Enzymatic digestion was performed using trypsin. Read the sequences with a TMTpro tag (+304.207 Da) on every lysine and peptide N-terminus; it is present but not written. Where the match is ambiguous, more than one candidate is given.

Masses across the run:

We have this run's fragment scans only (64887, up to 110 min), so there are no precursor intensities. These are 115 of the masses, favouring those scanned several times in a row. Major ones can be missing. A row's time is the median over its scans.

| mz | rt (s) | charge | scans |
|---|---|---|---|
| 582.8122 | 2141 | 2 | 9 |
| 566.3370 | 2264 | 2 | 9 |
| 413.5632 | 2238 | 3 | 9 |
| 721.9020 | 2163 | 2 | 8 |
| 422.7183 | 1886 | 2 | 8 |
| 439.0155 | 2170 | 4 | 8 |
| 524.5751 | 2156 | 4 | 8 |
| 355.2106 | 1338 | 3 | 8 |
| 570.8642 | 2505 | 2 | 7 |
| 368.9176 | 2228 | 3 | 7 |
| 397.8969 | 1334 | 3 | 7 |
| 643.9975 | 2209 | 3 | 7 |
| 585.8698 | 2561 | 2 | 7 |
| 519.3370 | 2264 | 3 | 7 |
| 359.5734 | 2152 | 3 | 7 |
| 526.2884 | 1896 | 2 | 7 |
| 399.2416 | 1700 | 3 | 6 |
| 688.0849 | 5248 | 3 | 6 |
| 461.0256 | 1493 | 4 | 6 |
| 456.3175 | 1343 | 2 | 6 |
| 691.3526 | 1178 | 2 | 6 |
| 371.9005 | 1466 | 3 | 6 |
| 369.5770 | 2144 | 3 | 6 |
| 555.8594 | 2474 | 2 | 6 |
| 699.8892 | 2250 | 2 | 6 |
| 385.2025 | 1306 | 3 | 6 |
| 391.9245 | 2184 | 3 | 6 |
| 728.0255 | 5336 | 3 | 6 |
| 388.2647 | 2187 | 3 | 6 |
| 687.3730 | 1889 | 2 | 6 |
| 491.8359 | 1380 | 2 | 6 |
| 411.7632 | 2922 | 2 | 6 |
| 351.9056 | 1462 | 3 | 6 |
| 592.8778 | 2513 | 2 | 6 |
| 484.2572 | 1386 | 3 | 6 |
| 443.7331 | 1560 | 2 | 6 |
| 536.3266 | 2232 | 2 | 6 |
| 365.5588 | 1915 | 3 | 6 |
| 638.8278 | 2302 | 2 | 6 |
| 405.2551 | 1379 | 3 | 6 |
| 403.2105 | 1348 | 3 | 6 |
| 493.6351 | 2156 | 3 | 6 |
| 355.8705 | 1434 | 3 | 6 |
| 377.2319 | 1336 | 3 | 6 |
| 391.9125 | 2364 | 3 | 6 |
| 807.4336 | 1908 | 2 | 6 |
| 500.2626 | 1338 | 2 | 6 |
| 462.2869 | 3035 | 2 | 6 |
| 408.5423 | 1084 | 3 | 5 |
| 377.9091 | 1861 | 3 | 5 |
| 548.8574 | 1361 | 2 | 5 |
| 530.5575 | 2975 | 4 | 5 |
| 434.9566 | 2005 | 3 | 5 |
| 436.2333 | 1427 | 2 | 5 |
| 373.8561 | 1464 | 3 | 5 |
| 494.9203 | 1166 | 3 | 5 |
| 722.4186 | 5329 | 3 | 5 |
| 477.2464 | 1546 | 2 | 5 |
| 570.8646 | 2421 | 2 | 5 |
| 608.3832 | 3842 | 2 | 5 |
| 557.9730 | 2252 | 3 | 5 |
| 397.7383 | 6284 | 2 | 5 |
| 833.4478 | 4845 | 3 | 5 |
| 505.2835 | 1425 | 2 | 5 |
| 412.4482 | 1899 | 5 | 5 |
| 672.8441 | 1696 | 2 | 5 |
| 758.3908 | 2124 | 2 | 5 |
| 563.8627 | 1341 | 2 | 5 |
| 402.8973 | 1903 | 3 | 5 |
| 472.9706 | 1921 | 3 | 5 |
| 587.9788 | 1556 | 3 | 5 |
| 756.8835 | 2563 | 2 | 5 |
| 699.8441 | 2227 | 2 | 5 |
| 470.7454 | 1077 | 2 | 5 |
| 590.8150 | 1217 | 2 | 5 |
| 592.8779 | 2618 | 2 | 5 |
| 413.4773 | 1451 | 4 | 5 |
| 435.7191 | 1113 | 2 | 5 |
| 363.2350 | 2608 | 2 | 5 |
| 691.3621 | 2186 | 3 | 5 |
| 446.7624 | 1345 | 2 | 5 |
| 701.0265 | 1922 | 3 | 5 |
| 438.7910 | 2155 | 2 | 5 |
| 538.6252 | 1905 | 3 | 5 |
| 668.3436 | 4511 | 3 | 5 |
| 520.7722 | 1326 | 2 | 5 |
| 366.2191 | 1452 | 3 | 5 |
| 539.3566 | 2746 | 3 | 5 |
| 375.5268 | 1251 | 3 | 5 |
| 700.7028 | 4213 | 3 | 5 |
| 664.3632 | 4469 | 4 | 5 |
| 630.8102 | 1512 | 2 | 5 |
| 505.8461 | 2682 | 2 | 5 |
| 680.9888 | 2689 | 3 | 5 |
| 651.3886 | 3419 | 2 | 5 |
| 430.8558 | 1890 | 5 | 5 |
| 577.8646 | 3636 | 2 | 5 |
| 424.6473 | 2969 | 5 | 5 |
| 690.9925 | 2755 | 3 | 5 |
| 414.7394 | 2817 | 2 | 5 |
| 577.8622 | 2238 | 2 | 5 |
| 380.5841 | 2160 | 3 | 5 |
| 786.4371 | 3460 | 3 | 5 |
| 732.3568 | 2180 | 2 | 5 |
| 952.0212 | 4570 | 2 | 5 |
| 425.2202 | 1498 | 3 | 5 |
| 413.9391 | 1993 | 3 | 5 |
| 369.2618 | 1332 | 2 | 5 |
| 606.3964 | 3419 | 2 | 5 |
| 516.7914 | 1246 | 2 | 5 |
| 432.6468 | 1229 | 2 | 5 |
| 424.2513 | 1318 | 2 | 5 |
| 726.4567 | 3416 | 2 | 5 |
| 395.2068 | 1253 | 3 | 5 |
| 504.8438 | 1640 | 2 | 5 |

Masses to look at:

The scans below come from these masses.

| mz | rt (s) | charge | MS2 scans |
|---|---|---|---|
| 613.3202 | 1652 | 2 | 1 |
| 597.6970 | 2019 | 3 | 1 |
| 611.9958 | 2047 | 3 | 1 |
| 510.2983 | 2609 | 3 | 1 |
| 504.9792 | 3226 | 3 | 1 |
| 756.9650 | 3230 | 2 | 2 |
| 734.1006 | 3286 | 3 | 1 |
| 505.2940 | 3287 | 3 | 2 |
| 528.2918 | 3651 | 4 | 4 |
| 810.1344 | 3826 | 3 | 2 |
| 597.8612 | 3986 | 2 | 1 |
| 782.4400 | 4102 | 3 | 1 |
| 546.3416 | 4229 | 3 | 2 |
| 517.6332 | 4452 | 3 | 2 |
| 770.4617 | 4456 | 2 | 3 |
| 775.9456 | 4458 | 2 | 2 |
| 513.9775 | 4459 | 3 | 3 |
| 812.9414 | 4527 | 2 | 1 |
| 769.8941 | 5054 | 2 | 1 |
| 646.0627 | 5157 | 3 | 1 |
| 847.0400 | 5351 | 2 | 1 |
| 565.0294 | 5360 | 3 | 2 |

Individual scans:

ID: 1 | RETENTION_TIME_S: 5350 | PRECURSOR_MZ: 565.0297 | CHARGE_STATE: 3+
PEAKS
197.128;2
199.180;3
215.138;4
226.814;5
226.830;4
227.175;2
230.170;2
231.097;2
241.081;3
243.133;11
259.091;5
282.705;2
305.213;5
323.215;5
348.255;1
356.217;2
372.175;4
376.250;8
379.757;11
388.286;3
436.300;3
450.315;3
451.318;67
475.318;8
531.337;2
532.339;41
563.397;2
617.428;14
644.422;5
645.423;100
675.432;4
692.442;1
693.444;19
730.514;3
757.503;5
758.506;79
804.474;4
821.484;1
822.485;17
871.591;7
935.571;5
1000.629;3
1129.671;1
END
Assigned peaks:
451.318 → y1
282.705 → y2++
693.444 → y3
822.485 → y4
935.571 → y5
376.250 → b1
475.318 → b2
532.339 → b3
645.423 → b4
758.506 → b5
871.591 → b6
1000.629 → b7
1129.671 → b8
675.432 → y3-H2O
804.474 → y4-H2O
348.255 → a1
617.428 → a4
730.514 → a5
199.180 → int II-CO
215.138 → int IE-CO
227.175 → int II
231.097 → int EE-CO
241.081 → int EE-H2O
243.133 → int IE
259.091 → int EE
356.217 → int IIE
372.175 → int IEE
305.213 → tag ion
ID: AVGIIIEELK - 0.99

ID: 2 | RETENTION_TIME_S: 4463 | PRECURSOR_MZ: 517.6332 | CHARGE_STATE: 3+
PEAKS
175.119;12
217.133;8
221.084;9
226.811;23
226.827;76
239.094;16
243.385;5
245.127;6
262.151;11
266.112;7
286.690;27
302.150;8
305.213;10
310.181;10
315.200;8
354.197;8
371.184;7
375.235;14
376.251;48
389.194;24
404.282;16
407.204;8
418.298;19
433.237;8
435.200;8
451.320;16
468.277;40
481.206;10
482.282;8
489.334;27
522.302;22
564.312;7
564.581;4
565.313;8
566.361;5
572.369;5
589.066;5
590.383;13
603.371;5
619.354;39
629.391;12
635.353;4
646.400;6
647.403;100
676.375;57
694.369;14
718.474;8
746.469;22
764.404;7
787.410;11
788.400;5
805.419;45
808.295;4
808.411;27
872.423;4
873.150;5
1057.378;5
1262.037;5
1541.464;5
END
Assigned peaks:
175.119 → y1
262.151 → y2
375.235 → y3
522.302 → y4
619.354 → y5
310.181 → y5++
676.375 → y6
805.419 → y7
376.251 → b1
489.334 → b2
590.383 → b3
647.403 → b4
746.469 → b5
245.127 → y2-NH3
787.410 → y7-H2O
572.369 → b3-H2O
629.391 → b4-H2O
718.474 → a5
302.150 → int GPF
305.213 → tag ion
ID: ALTGVEGPFLSR - 0.99

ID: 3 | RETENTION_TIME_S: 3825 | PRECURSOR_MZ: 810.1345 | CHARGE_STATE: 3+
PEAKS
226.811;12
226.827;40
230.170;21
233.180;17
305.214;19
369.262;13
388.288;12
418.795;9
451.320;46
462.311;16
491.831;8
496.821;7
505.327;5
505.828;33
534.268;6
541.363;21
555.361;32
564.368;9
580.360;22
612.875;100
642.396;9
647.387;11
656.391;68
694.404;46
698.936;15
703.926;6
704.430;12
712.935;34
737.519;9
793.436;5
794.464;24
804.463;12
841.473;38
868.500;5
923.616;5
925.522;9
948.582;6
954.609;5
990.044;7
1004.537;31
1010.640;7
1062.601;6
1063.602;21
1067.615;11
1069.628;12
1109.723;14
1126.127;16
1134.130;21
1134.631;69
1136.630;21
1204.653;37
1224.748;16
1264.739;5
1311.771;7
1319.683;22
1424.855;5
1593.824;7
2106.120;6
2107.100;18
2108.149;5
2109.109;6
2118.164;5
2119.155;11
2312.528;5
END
Assigned peaks:
451.320 → y1
580.360 → y2
694.404 → y3
841.473 → y4
1004.537 → y5
1204.653 → y7
1319.683 → y8
737.519 → b1
369.262 → b1++
418.795 → b2++
923.616 → b3
462.311 → b3++
1010.640 → b4
505.828 → b4++
1109.723 → b5
555.361 → b5++
1224.748 → b6
612.875 → b6++
1311.771 → b7
656.391 → b7++
1424.855 → b8
712.935 → b8++
794.464 → b9++
496.821 → b4-H2O++
647.387 → b7-H2O++
703.926 → b8-H2O++
804.463 → precursor-NH3+++
305.214 → tag ion
ID: KVSSVN[Deamidated]SIYFNEK - 0.99

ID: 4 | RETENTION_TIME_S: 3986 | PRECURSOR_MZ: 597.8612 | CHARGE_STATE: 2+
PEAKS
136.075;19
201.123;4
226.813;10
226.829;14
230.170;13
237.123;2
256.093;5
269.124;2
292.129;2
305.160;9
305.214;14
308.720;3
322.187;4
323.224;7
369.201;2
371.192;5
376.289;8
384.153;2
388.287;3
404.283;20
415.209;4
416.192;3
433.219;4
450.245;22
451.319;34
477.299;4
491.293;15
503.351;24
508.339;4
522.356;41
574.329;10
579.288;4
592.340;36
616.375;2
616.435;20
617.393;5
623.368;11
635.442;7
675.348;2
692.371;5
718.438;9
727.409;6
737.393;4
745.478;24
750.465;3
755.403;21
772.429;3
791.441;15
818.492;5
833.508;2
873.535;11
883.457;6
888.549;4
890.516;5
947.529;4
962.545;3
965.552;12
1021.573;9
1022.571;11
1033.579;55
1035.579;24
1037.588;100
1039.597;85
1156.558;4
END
Assigned peaks:
322.187 → y2
450.245 → y3
579.288 → y4
692.371 → y5
791.441 → y6
404.283 → b1
503.351 → b2
616.435 → b3
745.478 → b4
873.535 → b5
305.160 → y2-NH3
433.219 → y3-NH3
675.348 → y5-NH3
376.289 → a1
371.192 → int LEQ
305.214 → tag ion
ID: VVLEQFR - 0.99
Apparently also in the isolation window: WTYQGTDLAK (3+, m/z 597.67): y1 451.319, y2 522.356, b2 592.340, y3 635.442, y4 750.465, b3 755.403, b4 883.457, b7 1156.558

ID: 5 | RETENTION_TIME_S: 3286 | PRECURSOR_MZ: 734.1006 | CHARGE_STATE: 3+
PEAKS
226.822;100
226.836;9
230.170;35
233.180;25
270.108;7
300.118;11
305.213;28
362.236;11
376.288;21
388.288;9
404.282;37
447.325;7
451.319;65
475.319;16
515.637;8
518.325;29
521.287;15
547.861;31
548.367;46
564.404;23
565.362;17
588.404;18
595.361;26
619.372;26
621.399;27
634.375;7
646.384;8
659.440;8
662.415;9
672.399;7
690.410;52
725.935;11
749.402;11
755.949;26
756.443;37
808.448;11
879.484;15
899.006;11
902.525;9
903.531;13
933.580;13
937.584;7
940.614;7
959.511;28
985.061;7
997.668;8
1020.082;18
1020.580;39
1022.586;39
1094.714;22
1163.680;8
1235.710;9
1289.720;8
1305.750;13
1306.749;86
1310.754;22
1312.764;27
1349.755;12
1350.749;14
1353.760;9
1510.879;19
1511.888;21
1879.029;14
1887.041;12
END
Assigned peaks:
451.319 → y1
997.668 → y4
1094.714 → y5
547.861 → y5++
621.399 → y6++
1510.879 → y9
755.949 → y9++
899.006 → y12++
404.282 → b1
518.325 → b2
619.372 → b3
690.410 → b4
959.511 → b7
672.399 → b4-H2O
376.288 → a1
662.415 → a4
270.108 → int PGD
305.213 → tag ion
756.443 → y9++ M+1
1511.888 → y9 M+1
ID: VNTAPGDFPGGKK - 0.99
Apparently also in the isolation window: GLLAQDNK (2+, m/z 733.94): b2 475.319, y2 565.362, b3 588.404, b4 659.440, y4 808.448, y5 879.484, b6 902.525

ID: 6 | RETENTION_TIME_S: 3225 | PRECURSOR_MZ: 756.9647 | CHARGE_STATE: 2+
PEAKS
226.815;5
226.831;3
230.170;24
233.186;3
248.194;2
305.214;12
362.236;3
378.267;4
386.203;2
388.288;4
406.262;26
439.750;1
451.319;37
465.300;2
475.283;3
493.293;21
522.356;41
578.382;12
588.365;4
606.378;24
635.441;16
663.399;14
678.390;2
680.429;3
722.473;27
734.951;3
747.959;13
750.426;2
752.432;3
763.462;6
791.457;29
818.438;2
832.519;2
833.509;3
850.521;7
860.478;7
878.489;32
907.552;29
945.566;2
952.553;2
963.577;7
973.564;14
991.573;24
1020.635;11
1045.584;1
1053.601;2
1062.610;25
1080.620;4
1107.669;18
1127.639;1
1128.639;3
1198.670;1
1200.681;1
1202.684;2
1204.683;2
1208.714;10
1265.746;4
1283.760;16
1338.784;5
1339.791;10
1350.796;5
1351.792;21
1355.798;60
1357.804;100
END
Assigned peaks:
451.319 → y1
522.356 → y2
635.441 → y3
722.473 → y4
907.552 → y6
1020.635 → y7
1107.669 → y8
406.262 → b1
493.293 → b2
606.378 → b3
663.399 → b4
791.457 → b5
878.489 → b6
991.573 → b7
1062.610 → b8
832.519 → y5-H2O
833.509 → y5-NH3
475.283 → b2-H2O
588.365 → b3-H2O
860.478 → b6-H2O
973.564 → b7-H2O
1045.584 → b8-NH3
378.267 → a1
465.300 → a2
578.382 → a3
763.462 → a5
963.577 → a7
747.959 → precursor-H2O++
386.203 → int SLGQ
305.214 → tag ion
ID: TSLGQSIAK - 0.99

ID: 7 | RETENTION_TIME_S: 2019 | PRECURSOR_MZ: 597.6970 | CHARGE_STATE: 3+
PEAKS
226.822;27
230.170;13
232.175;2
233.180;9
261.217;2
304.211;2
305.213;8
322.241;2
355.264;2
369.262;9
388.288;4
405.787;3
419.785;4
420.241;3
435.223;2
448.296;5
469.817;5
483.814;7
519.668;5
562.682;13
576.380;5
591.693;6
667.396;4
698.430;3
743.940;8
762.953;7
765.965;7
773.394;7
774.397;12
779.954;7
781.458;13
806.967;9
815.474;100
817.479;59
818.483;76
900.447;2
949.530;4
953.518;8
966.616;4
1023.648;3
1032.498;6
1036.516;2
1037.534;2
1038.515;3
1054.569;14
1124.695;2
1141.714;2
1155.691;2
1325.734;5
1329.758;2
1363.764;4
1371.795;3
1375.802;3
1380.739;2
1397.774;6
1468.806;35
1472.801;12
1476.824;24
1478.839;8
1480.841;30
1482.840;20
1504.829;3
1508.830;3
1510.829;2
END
Assigned peaks:
667.396 → y3
953.518 → y7
1054.569 → y8
369.262 → b1++
419.785 → b2++
448.296 → b3++
966.616 → b4
483.814 → b4++
1023.648 → b5
1124.695 → b6
1037.534 → y8-NH3
591.693 → precursor-H2O+++
305.213 → tag ion
ID: KTGAGTKES - 0.90

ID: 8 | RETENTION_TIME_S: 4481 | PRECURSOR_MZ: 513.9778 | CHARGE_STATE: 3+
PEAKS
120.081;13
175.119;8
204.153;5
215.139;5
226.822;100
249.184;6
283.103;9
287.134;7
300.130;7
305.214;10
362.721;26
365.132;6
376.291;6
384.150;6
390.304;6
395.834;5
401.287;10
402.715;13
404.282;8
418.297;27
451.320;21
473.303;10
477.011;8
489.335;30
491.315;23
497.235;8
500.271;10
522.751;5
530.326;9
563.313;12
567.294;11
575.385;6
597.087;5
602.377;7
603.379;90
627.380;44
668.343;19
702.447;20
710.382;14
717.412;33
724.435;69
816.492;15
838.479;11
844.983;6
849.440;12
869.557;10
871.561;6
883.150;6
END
Assigned peaks:
175.119 → y1
401.287 → y3
530.326 → y4
627.380 → y5
724.435 → y6
362.721 → y6++
838.479 → y7
418.297 → b1
489.335 → b2
603.379 → b3
702.447 → b4
816.492 → b5
390.304 → a1
575.385 → a3
305.214 → tag ion
ID: LANVNPPELLR - 0.99

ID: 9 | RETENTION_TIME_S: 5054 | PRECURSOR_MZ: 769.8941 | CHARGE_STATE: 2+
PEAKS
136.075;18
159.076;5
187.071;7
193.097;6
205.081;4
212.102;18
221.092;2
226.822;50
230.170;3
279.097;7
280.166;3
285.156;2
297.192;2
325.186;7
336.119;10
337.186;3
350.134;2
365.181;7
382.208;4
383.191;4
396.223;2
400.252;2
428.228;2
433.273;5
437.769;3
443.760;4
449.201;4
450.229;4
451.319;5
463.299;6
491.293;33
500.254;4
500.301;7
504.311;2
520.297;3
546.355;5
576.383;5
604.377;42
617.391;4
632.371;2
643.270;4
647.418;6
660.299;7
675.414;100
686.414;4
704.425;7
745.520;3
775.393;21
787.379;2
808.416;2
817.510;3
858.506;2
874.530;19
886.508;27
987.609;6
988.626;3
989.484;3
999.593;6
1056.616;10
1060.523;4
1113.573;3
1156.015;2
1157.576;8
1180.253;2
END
Assigned peaks:
205.081 → y2
491.293 → b1
604.377 → b2
675.414 → b3
886.508 → b5
999.593 → b6
1056.616 → b7
187.071 → y2-H2O
463.299 → a1
576.383 → a2
647.418 → a3
193.097 → int GY-CO
212.102 → int PN
221.092 → int GY
279.097 → int YD
285.156 → int NLG
325.186 → int PNL
336.119 → int GYD
350.134 → int YDA
382.208 → int PNLG
396.223 → int LAPN
449.201 → int LGYD
660.299 → int PNLGYD
136.075 → imm Y
ID: WLAPNLGYDAD - 0.99
Apparently also in the isolation window: QIASLGIYPAVDPLDSTSR (3+, m/z 769.76): y4 450.229, b2 546.355, b3 617.391, b4 704.425, y7 775.393, b5 817.510, b6 874.530, b7 987.609, y9 989.484, y10 1060.523, y11 1157.576

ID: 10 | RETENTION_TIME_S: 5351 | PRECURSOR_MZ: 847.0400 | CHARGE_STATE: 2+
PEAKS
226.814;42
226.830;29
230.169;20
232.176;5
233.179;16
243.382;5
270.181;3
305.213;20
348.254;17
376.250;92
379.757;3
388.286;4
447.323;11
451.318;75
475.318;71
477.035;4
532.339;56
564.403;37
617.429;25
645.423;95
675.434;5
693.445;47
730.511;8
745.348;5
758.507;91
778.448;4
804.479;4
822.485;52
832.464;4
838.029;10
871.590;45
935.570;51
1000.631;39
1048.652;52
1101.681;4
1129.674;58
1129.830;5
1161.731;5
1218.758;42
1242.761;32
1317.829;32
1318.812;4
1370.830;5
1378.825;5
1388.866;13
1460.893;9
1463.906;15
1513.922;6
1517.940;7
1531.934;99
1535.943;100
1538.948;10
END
Same neutral mass as scan 1, in a different charge state and at about the same time. Recurring here: scan 1's b5, b6, b7, b8, y1, y3, y4 and y5.
Assigned peaks:
451.318 → y1
564.403 → y2
693.445 → y3
822.485 → y4
935.570 → y5
1048.652 → y6
1161.731 → y7
1218.758 → y8
1317.829 → y9
376.250 → b1
475.318 → b2
532.339 → b3
645.423 → b4
758.507 → b5
871.590 → b6
1000.631 → b7
1129.674 → b8
1242.761 → b9
675.434 → y3-H2O
804.479 → y4-H2O
348.254 → a1
447.323 → a2
617.429 → a4
730.511 → a5
1101.681 → a8
838.029 → precursor-H2O++
270.181 → int VGI
305.213 → tag ion
ID: AVGIIIEELK - 0.99

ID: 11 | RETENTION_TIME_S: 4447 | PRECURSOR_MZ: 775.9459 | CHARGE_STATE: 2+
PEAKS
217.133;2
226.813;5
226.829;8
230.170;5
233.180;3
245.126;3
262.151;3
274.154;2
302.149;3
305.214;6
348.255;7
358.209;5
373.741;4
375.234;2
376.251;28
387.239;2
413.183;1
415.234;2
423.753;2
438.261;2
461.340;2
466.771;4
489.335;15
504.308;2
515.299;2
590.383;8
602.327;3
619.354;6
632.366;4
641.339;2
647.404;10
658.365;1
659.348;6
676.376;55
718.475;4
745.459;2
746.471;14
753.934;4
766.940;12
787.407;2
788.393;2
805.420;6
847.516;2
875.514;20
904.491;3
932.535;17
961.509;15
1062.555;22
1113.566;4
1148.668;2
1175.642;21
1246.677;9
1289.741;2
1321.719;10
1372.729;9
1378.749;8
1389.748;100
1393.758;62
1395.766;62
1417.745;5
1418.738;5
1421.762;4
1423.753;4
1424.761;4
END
Same neutral mass as scan 2, at another charge and at about the same time. The peaks in common include scan 2's b3, b4, b5, y2, y3, y5, y6 and y7.
Assigned peaks:
262.151 → y2
375.234 → y3
619.354 → y5
676.376 → y6
805.420 → y7
904.491 → y8
961.509 → y9
1062.555 → y10
1175.642 → y11
376.251 → b1
489.335 → b2
590.383 → b3
647.404 → b4
746.471 → b5
875.514 → b6
932.535 → b7
1289.741 → b10
245.126 → y2-NH3
358.209 → y3-NH3
602.327 → y5-NH3
658.365 → y6-H2O
659.348 → y6-NH3
787.407 → y7-H2O
788.393 → y7-NH3
348.255 → a1
461.340 → a2
718.475 → a5
847.516 → a6
766.940 → precursor-H2O++
302.149 → int GPF
415.234 → int GPFL
305.214 → tag ion
ID: ALTGVEGPFLSR - 0.99

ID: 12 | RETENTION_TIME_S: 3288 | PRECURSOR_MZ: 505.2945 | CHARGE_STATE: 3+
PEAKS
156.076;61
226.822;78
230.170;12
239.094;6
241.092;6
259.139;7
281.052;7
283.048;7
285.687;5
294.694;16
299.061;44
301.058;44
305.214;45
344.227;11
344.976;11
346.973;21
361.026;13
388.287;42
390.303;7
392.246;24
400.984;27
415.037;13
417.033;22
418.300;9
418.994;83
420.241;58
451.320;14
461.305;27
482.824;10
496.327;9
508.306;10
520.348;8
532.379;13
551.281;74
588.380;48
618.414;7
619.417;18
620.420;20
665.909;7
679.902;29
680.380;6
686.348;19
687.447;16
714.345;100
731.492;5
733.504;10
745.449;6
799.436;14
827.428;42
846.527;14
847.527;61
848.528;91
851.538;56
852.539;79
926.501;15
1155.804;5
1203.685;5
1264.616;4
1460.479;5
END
Assigned peaks:
156.076 → y1
588.380 → y2
294.694 → y2++
687.447 → y3
344.227 → y3++
420.241 → b1
551.281 → b2
714.345 → b3
827.428 → b4
926.501 → b5
679.902 → b6++
392.246 → a1
686.348 → a3
799.436 → a4
305.214 → tag ion
ID: N[Deamidated]MYIVKH - 0.99

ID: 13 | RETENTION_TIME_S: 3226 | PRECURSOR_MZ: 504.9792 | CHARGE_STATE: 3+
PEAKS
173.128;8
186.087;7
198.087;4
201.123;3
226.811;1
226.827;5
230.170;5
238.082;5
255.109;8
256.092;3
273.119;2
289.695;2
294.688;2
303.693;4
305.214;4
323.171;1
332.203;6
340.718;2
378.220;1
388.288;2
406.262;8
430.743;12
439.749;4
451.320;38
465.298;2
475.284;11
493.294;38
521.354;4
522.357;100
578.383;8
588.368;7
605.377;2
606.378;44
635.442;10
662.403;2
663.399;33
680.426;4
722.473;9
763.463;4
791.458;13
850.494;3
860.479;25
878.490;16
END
The same neutral mass as scan 6, in a different charge state and at about the same time. Shared peaks include scan 6's b3, b4, b5, b6, y1, y2, y3 and y4.
Assigned peaks:
451.320 → y1
522.357 → y2
635.442 → y3
722.473 → y4
406.262 → b1
493.294 → b2
606.378 → b3
663.399 → b4
791.458 → b5
878.490 → b6
475.284 → b2-H2O
588.368 → b3-H2O
860.479 → b6-H2O
465.298 → a2
578.383 → a3
763.463 → a5
850.494 → a6
173.128 → int SL-CO
186.087 → int GQ
201.123 → int SL
255.109 → int GQS-H2O
273.119 → int GQS
305.214 → tag ion
ID: TSLGQSIAK - 0.99

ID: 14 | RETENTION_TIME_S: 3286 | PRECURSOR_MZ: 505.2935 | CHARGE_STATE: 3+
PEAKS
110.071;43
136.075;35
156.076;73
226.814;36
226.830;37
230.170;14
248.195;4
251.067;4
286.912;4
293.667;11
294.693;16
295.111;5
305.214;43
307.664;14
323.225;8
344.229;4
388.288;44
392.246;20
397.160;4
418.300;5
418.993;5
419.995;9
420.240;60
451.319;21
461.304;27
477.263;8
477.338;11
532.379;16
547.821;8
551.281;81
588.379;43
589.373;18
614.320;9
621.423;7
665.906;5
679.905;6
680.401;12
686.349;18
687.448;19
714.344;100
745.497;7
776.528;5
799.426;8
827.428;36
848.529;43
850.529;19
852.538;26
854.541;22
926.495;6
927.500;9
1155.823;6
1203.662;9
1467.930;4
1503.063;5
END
The same precursor as scan 12 and at about the same time. Shared peaks include scan 12's b4, b5, b6++, y1, y2, y2++, y3 and y3++.
Assigned peaks:
156.076 → y1
588.379 → y2
294.693 → y2++
687.448 → y3
344.229 → y3++
547.821 → y6++
420.240 → b1
551.281 → b2
714.344 → b3
827.428 → b4
926.495 → b5
679.905 → b6++
392.246 → a1
686.349 → a3
295.111 → int MY
532.379 → int VK
110.071 → imm H
136.075 → imm Y
305.214 → tag ion
ID: N[Deamidated]MYIVKH - 0.99

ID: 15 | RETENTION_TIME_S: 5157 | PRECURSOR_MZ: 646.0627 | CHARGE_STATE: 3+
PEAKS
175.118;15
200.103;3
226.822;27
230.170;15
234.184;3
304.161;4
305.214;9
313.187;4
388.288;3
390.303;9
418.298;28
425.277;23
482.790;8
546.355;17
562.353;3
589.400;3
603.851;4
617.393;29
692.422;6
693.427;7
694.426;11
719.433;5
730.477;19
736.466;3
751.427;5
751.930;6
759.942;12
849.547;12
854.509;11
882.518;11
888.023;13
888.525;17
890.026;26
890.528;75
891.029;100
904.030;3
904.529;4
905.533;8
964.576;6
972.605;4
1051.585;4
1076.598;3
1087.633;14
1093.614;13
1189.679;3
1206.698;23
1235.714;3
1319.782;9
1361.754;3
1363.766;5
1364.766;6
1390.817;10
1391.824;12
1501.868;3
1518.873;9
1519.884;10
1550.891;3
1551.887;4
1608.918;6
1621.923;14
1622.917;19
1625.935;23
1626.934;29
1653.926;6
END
Assigned peaks:
175.118 → y1
304.161 → y2
736.466 → y3
849.547 → y4
425.277 → y4++
964.576 → y5
482.790 → y5++
1093.614 → y6
1206.698 → y7
603.851 → y7++
1319.782 → y8
1390.817 → y9
1518.873 → y10
759.942 → y10++
418.298 → b1
546.355 → b2
617.393 → b3
730.477 → b4
972.605 → b6
1087.633 → b7
719.433 → y3-NH3
1076.598 → y6-NH3
1189.679 → y7-NH3
751.427 → y10-NH3++
390.303 → a1
589.400 → a3
313.187 → int QAI
305.214 → tag ion
751.930 → y10-NH3++ M+1
1391.824 → y9 M+1
1519.884 → y10 M+1
ID: IQAIIEDIKER - 0.99

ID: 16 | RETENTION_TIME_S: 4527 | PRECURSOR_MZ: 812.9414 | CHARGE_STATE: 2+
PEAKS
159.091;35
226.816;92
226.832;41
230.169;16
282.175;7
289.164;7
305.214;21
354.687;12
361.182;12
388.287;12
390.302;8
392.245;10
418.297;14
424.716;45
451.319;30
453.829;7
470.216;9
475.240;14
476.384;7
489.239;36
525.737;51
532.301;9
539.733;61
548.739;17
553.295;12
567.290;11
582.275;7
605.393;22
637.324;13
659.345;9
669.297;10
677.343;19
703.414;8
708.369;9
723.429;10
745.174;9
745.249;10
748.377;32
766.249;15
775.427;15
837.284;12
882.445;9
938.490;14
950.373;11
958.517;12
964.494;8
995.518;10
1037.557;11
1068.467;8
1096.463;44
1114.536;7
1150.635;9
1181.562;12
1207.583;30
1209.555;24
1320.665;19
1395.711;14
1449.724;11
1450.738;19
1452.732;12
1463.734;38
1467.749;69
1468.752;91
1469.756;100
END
Assigned peaks:
289.164 → y3
475.240 → y4
964.494 → y8
1207.583 → y11
418.297 → b1
775.427 → b5
938.490 → b6
1037.557 → b7
1150.635 → b8
390.302 → a1
159.091 → imm W
305.214 → tag ion
ID: LGGENYVLWGGR - 0.90

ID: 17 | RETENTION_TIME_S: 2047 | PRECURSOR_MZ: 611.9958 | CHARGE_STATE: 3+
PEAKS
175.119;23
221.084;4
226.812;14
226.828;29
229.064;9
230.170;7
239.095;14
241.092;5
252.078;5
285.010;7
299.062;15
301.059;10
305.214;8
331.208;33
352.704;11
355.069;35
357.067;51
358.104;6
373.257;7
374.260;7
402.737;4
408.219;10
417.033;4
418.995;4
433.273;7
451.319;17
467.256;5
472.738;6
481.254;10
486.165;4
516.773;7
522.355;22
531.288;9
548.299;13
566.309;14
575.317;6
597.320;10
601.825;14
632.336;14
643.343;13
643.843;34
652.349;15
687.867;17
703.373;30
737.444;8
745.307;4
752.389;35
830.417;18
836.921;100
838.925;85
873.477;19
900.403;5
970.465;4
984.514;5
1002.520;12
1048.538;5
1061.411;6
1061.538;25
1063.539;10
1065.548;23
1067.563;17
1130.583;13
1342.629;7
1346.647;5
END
Assigned peaks:
175.119 → y1
331.208 → y3
531.288 → y5
632.336 → y6
703.373 → y7
873.477 → y9
1002.520 → y10
1130.583 → y11
643.843 → y12++
433.273 → b1
548.299 → b2
352.704 → b3++
481.254 → b5++
516.773 → b6++
566.309 → b7++
601.825 → b8++
652.349 → b9++
687.867 → b10++
752.389 → b11++
984.514 → y10-H2O
408.219 → b4-NH3++
472.738 → b5-NH3++
643.343 → b9-H2O++
305.214 → tag ion
ID: QDRQEAVATAEVGR - 0.99

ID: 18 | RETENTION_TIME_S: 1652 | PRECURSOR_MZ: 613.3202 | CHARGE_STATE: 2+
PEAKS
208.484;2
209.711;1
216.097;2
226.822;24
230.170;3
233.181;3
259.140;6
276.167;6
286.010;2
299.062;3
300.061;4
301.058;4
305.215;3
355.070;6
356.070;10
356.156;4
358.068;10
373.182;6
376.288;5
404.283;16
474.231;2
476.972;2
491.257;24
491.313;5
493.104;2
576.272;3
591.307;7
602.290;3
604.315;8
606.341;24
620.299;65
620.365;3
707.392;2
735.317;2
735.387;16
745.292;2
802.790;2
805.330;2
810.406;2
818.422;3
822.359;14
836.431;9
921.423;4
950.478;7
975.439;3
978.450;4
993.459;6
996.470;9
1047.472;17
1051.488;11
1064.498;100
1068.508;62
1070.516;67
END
Assigned peaks:
276.167 → y2
491.257 → y4
620.299 → y5
822.359 → y7
404.283 → b1
491.313 → b2
606.341 → b3
735.387 → b4
836.431 → b5
950.478 → b6
259.140 → y2-NH3
373.182 → y3-NH3
474.231 → y4-NH3
602.290 → y5-H2O
805.330 → y7-NH3
818.422 → b5-H2O
376.288 → a1
707.392 → a4
604.315 → precursor-H2O++
305.215 → tag ion
ID: VSDETNTR - 0.99

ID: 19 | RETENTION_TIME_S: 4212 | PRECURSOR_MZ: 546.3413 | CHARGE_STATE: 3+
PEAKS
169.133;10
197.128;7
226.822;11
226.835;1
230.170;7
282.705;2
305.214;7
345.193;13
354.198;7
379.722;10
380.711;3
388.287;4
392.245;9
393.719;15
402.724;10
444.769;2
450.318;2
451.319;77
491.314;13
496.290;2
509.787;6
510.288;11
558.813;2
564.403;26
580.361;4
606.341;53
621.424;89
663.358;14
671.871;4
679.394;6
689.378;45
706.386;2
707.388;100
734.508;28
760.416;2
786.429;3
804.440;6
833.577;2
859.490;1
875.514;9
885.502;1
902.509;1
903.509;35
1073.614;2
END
Assigned peaks:
451.319 → y1
564.403 → y2
282.705 → y2++
621.424 → y3
734.508 → y4
833.577 → y5
392.245 → b1
491.314 → b2
606.341 → b3
707.388 → b4
804.440 → b5
903.509 → b6
1073.614 → b8
689.378 → b4-H2O
786.429 → b5-H2O
885.502 → b6-H2O
679.394 → a4
875.514 → a6
169.133 → int PV-CO
197.128 → int PV
305.214 → tag ion
ID: SVDTPVIGLK - 0.99

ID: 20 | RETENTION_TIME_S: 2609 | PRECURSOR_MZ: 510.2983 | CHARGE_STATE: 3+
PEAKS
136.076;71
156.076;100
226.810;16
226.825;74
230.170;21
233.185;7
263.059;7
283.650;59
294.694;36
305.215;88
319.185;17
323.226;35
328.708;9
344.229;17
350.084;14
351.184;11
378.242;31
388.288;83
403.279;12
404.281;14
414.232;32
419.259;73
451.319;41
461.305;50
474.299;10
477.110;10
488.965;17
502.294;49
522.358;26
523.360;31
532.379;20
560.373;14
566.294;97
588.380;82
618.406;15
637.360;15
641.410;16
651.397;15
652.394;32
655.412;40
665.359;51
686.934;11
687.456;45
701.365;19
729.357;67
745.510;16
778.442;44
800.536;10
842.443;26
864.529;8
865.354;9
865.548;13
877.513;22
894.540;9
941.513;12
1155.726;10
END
Relative to scan 12, the neutral mass is about 15.01 Da heavier. Recurring here: that scan's y1, y2, y2++, y3 and y3++. Moved by the same mass: scan 12's b2 to 566.294, b3 to 729.357, b4 to 842.443, b5 to 941.513.
Assigned peaks:
156.076 → y1
588.380 → y2
294.694 → y2++
687.456 → y3
344.229 → y3++
800.536 → y4
419.259 → b1
566.294 → b2
729.357 → b3
842.443 → b4
941.513 → b5
502.294 → b2-CH4SO
665.359 → b3-CH4SO
778.442 → b4-CH4SO
877.513 → b5-CH4SO
701.365 → a3
488.965 → precursor-CH4SO+++
136.076 → imm Y
305.215 → tag ion
ID: NM[Oxidation]YIVKH - 0.99

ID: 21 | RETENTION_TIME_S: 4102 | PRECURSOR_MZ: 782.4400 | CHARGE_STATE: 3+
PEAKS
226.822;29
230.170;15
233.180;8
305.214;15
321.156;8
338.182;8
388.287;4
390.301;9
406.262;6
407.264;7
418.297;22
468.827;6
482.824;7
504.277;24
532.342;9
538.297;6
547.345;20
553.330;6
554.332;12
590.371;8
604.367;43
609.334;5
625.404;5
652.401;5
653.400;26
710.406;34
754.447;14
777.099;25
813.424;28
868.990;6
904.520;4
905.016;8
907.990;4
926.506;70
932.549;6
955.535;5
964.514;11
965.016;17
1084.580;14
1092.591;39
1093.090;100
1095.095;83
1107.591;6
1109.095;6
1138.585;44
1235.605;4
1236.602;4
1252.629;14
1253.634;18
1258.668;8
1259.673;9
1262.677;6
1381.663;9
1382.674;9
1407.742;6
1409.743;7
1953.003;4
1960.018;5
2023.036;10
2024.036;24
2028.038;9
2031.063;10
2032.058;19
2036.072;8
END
Assigned peaks:
338.182 → y2
538.297 → y4
609.334 → y5
813.424 → y7
926.506 → y8
1138.585 → y10
1252.629 → y11
1381.663 → y12
964.514 → y14++
418.297 → b1
532.342 → b2
482.824 → b3++
547.345 → b4++
604.367 → b5++
710.406 → b7++
868.990 → b10++
321.156 → y2-NH3
1235.605 → y11-NH3
390.301 → a1
305.214 → tag ion
965.016 → y14++ M+1
1236.602 → y11-NH3 M+1
1253.634 → y11 M+1
1382.674 → y12 M+1
ID: LNKENPDIGFATVYR - 0.99

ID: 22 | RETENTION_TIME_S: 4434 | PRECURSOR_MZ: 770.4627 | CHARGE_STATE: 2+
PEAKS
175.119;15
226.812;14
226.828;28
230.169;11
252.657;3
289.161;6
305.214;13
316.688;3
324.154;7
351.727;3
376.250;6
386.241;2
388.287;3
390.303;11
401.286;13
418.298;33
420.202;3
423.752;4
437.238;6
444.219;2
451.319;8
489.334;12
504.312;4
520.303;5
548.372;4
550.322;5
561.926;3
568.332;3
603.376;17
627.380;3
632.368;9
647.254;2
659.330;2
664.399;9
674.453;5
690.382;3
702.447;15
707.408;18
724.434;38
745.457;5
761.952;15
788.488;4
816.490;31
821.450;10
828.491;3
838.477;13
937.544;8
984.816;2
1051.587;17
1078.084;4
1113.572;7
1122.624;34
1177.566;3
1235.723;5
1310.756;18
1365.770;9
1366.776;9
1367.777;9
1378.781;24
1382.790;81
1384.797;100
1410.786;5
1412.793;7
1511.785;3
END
Same neutral mass as scan 8, in a different charge state. Recurring here: that scan's b3, b4, b5, y1, y3, y5, y6 and y7.
Assigned peaks:
175.119 → y1
401.286 → y3
627.380 → y5
724.434 → y6
838.477 → y7
937.544 → y8
1051.587 → y9
1122.624 → y10
418.298 → b1
489.334 → b2
603.376 → b3
702.447 → b4
816.490 → b5
707.408 → y6-NH3
821.450 → y7-NH3
390.303 → a1
674.453 → a4
788.488 → a5
761.952 → precursor-NH3++
324.154 → int PPE
437.238 → int PPEL
550.322 → int PPELL
305.214 → tag ion
ID: LANVNPPELLR - 0.99

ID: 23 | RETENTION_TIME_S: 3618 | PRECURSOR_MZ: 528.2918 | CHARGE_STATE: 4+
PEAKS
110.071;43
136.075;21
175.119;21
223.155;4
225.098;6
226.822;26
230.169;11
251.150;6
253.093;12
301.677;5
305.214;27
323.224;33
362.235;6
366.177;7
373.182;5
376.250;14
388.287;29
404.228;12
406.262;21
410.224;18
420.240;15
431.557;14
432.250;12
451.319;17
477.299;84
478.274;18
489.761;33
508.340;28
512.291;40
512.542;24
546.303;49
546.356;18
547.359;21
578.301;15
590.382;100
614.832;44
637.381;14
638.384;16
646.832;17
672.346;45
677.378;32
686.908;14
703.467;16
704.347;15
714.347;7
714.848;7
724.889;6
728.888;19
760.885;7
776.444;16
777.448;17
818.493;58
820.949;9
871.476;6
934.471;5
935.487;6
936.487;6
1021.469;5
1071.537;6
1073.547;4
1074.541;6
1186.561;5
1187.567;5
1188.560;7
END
Assigned peaks: nothing assigned
ID: none found

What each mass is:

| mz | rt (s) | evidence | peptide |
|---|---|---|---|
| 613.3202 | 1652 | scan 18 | VSDETNTR |
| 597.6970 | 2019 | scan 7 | KTGAGTKES |
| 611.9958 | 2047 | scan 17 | QDRQEAVATAEVGR |
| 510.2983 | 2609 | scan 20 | NM[Oxidation]YIVKH |
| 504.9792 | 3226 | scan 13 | TSLGQSIAK |
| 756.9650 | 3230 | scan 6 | TSLGQSIAK |
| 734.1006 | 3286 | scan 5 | VNTAPGDFPGGKK |
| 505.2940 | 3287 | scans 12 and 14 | N[Deamidated]MYIVKH |
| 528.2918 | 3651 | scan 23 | unknown |
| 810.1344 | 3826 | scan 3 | KVSSVN[Deamidated]SIYFNEK |
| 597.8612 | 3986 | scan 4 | VVLEQFR |
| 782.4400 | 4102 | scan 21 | LNKENPDIGFATVYR |
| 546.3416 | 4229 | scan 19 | SVDTPVIGLK |
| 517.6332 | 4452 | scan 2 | ALTGVEGPFLSR |
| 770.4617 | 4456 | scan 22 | LANVNPPELLR |
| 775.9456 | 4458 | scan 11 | ALTGVEGPFLSR |
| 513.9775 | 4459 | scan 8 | LANVNPPELLR |
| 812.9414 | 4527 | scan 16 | LGGENYVLWGGR |
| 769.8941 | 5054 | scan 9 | WLAPNLGYDAD |
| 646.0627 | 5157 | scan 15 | IQAIIEDIKER |
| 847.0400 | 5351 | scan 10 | AVGIIIEELK |
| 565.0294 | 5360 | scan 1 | AVGIIIEELK |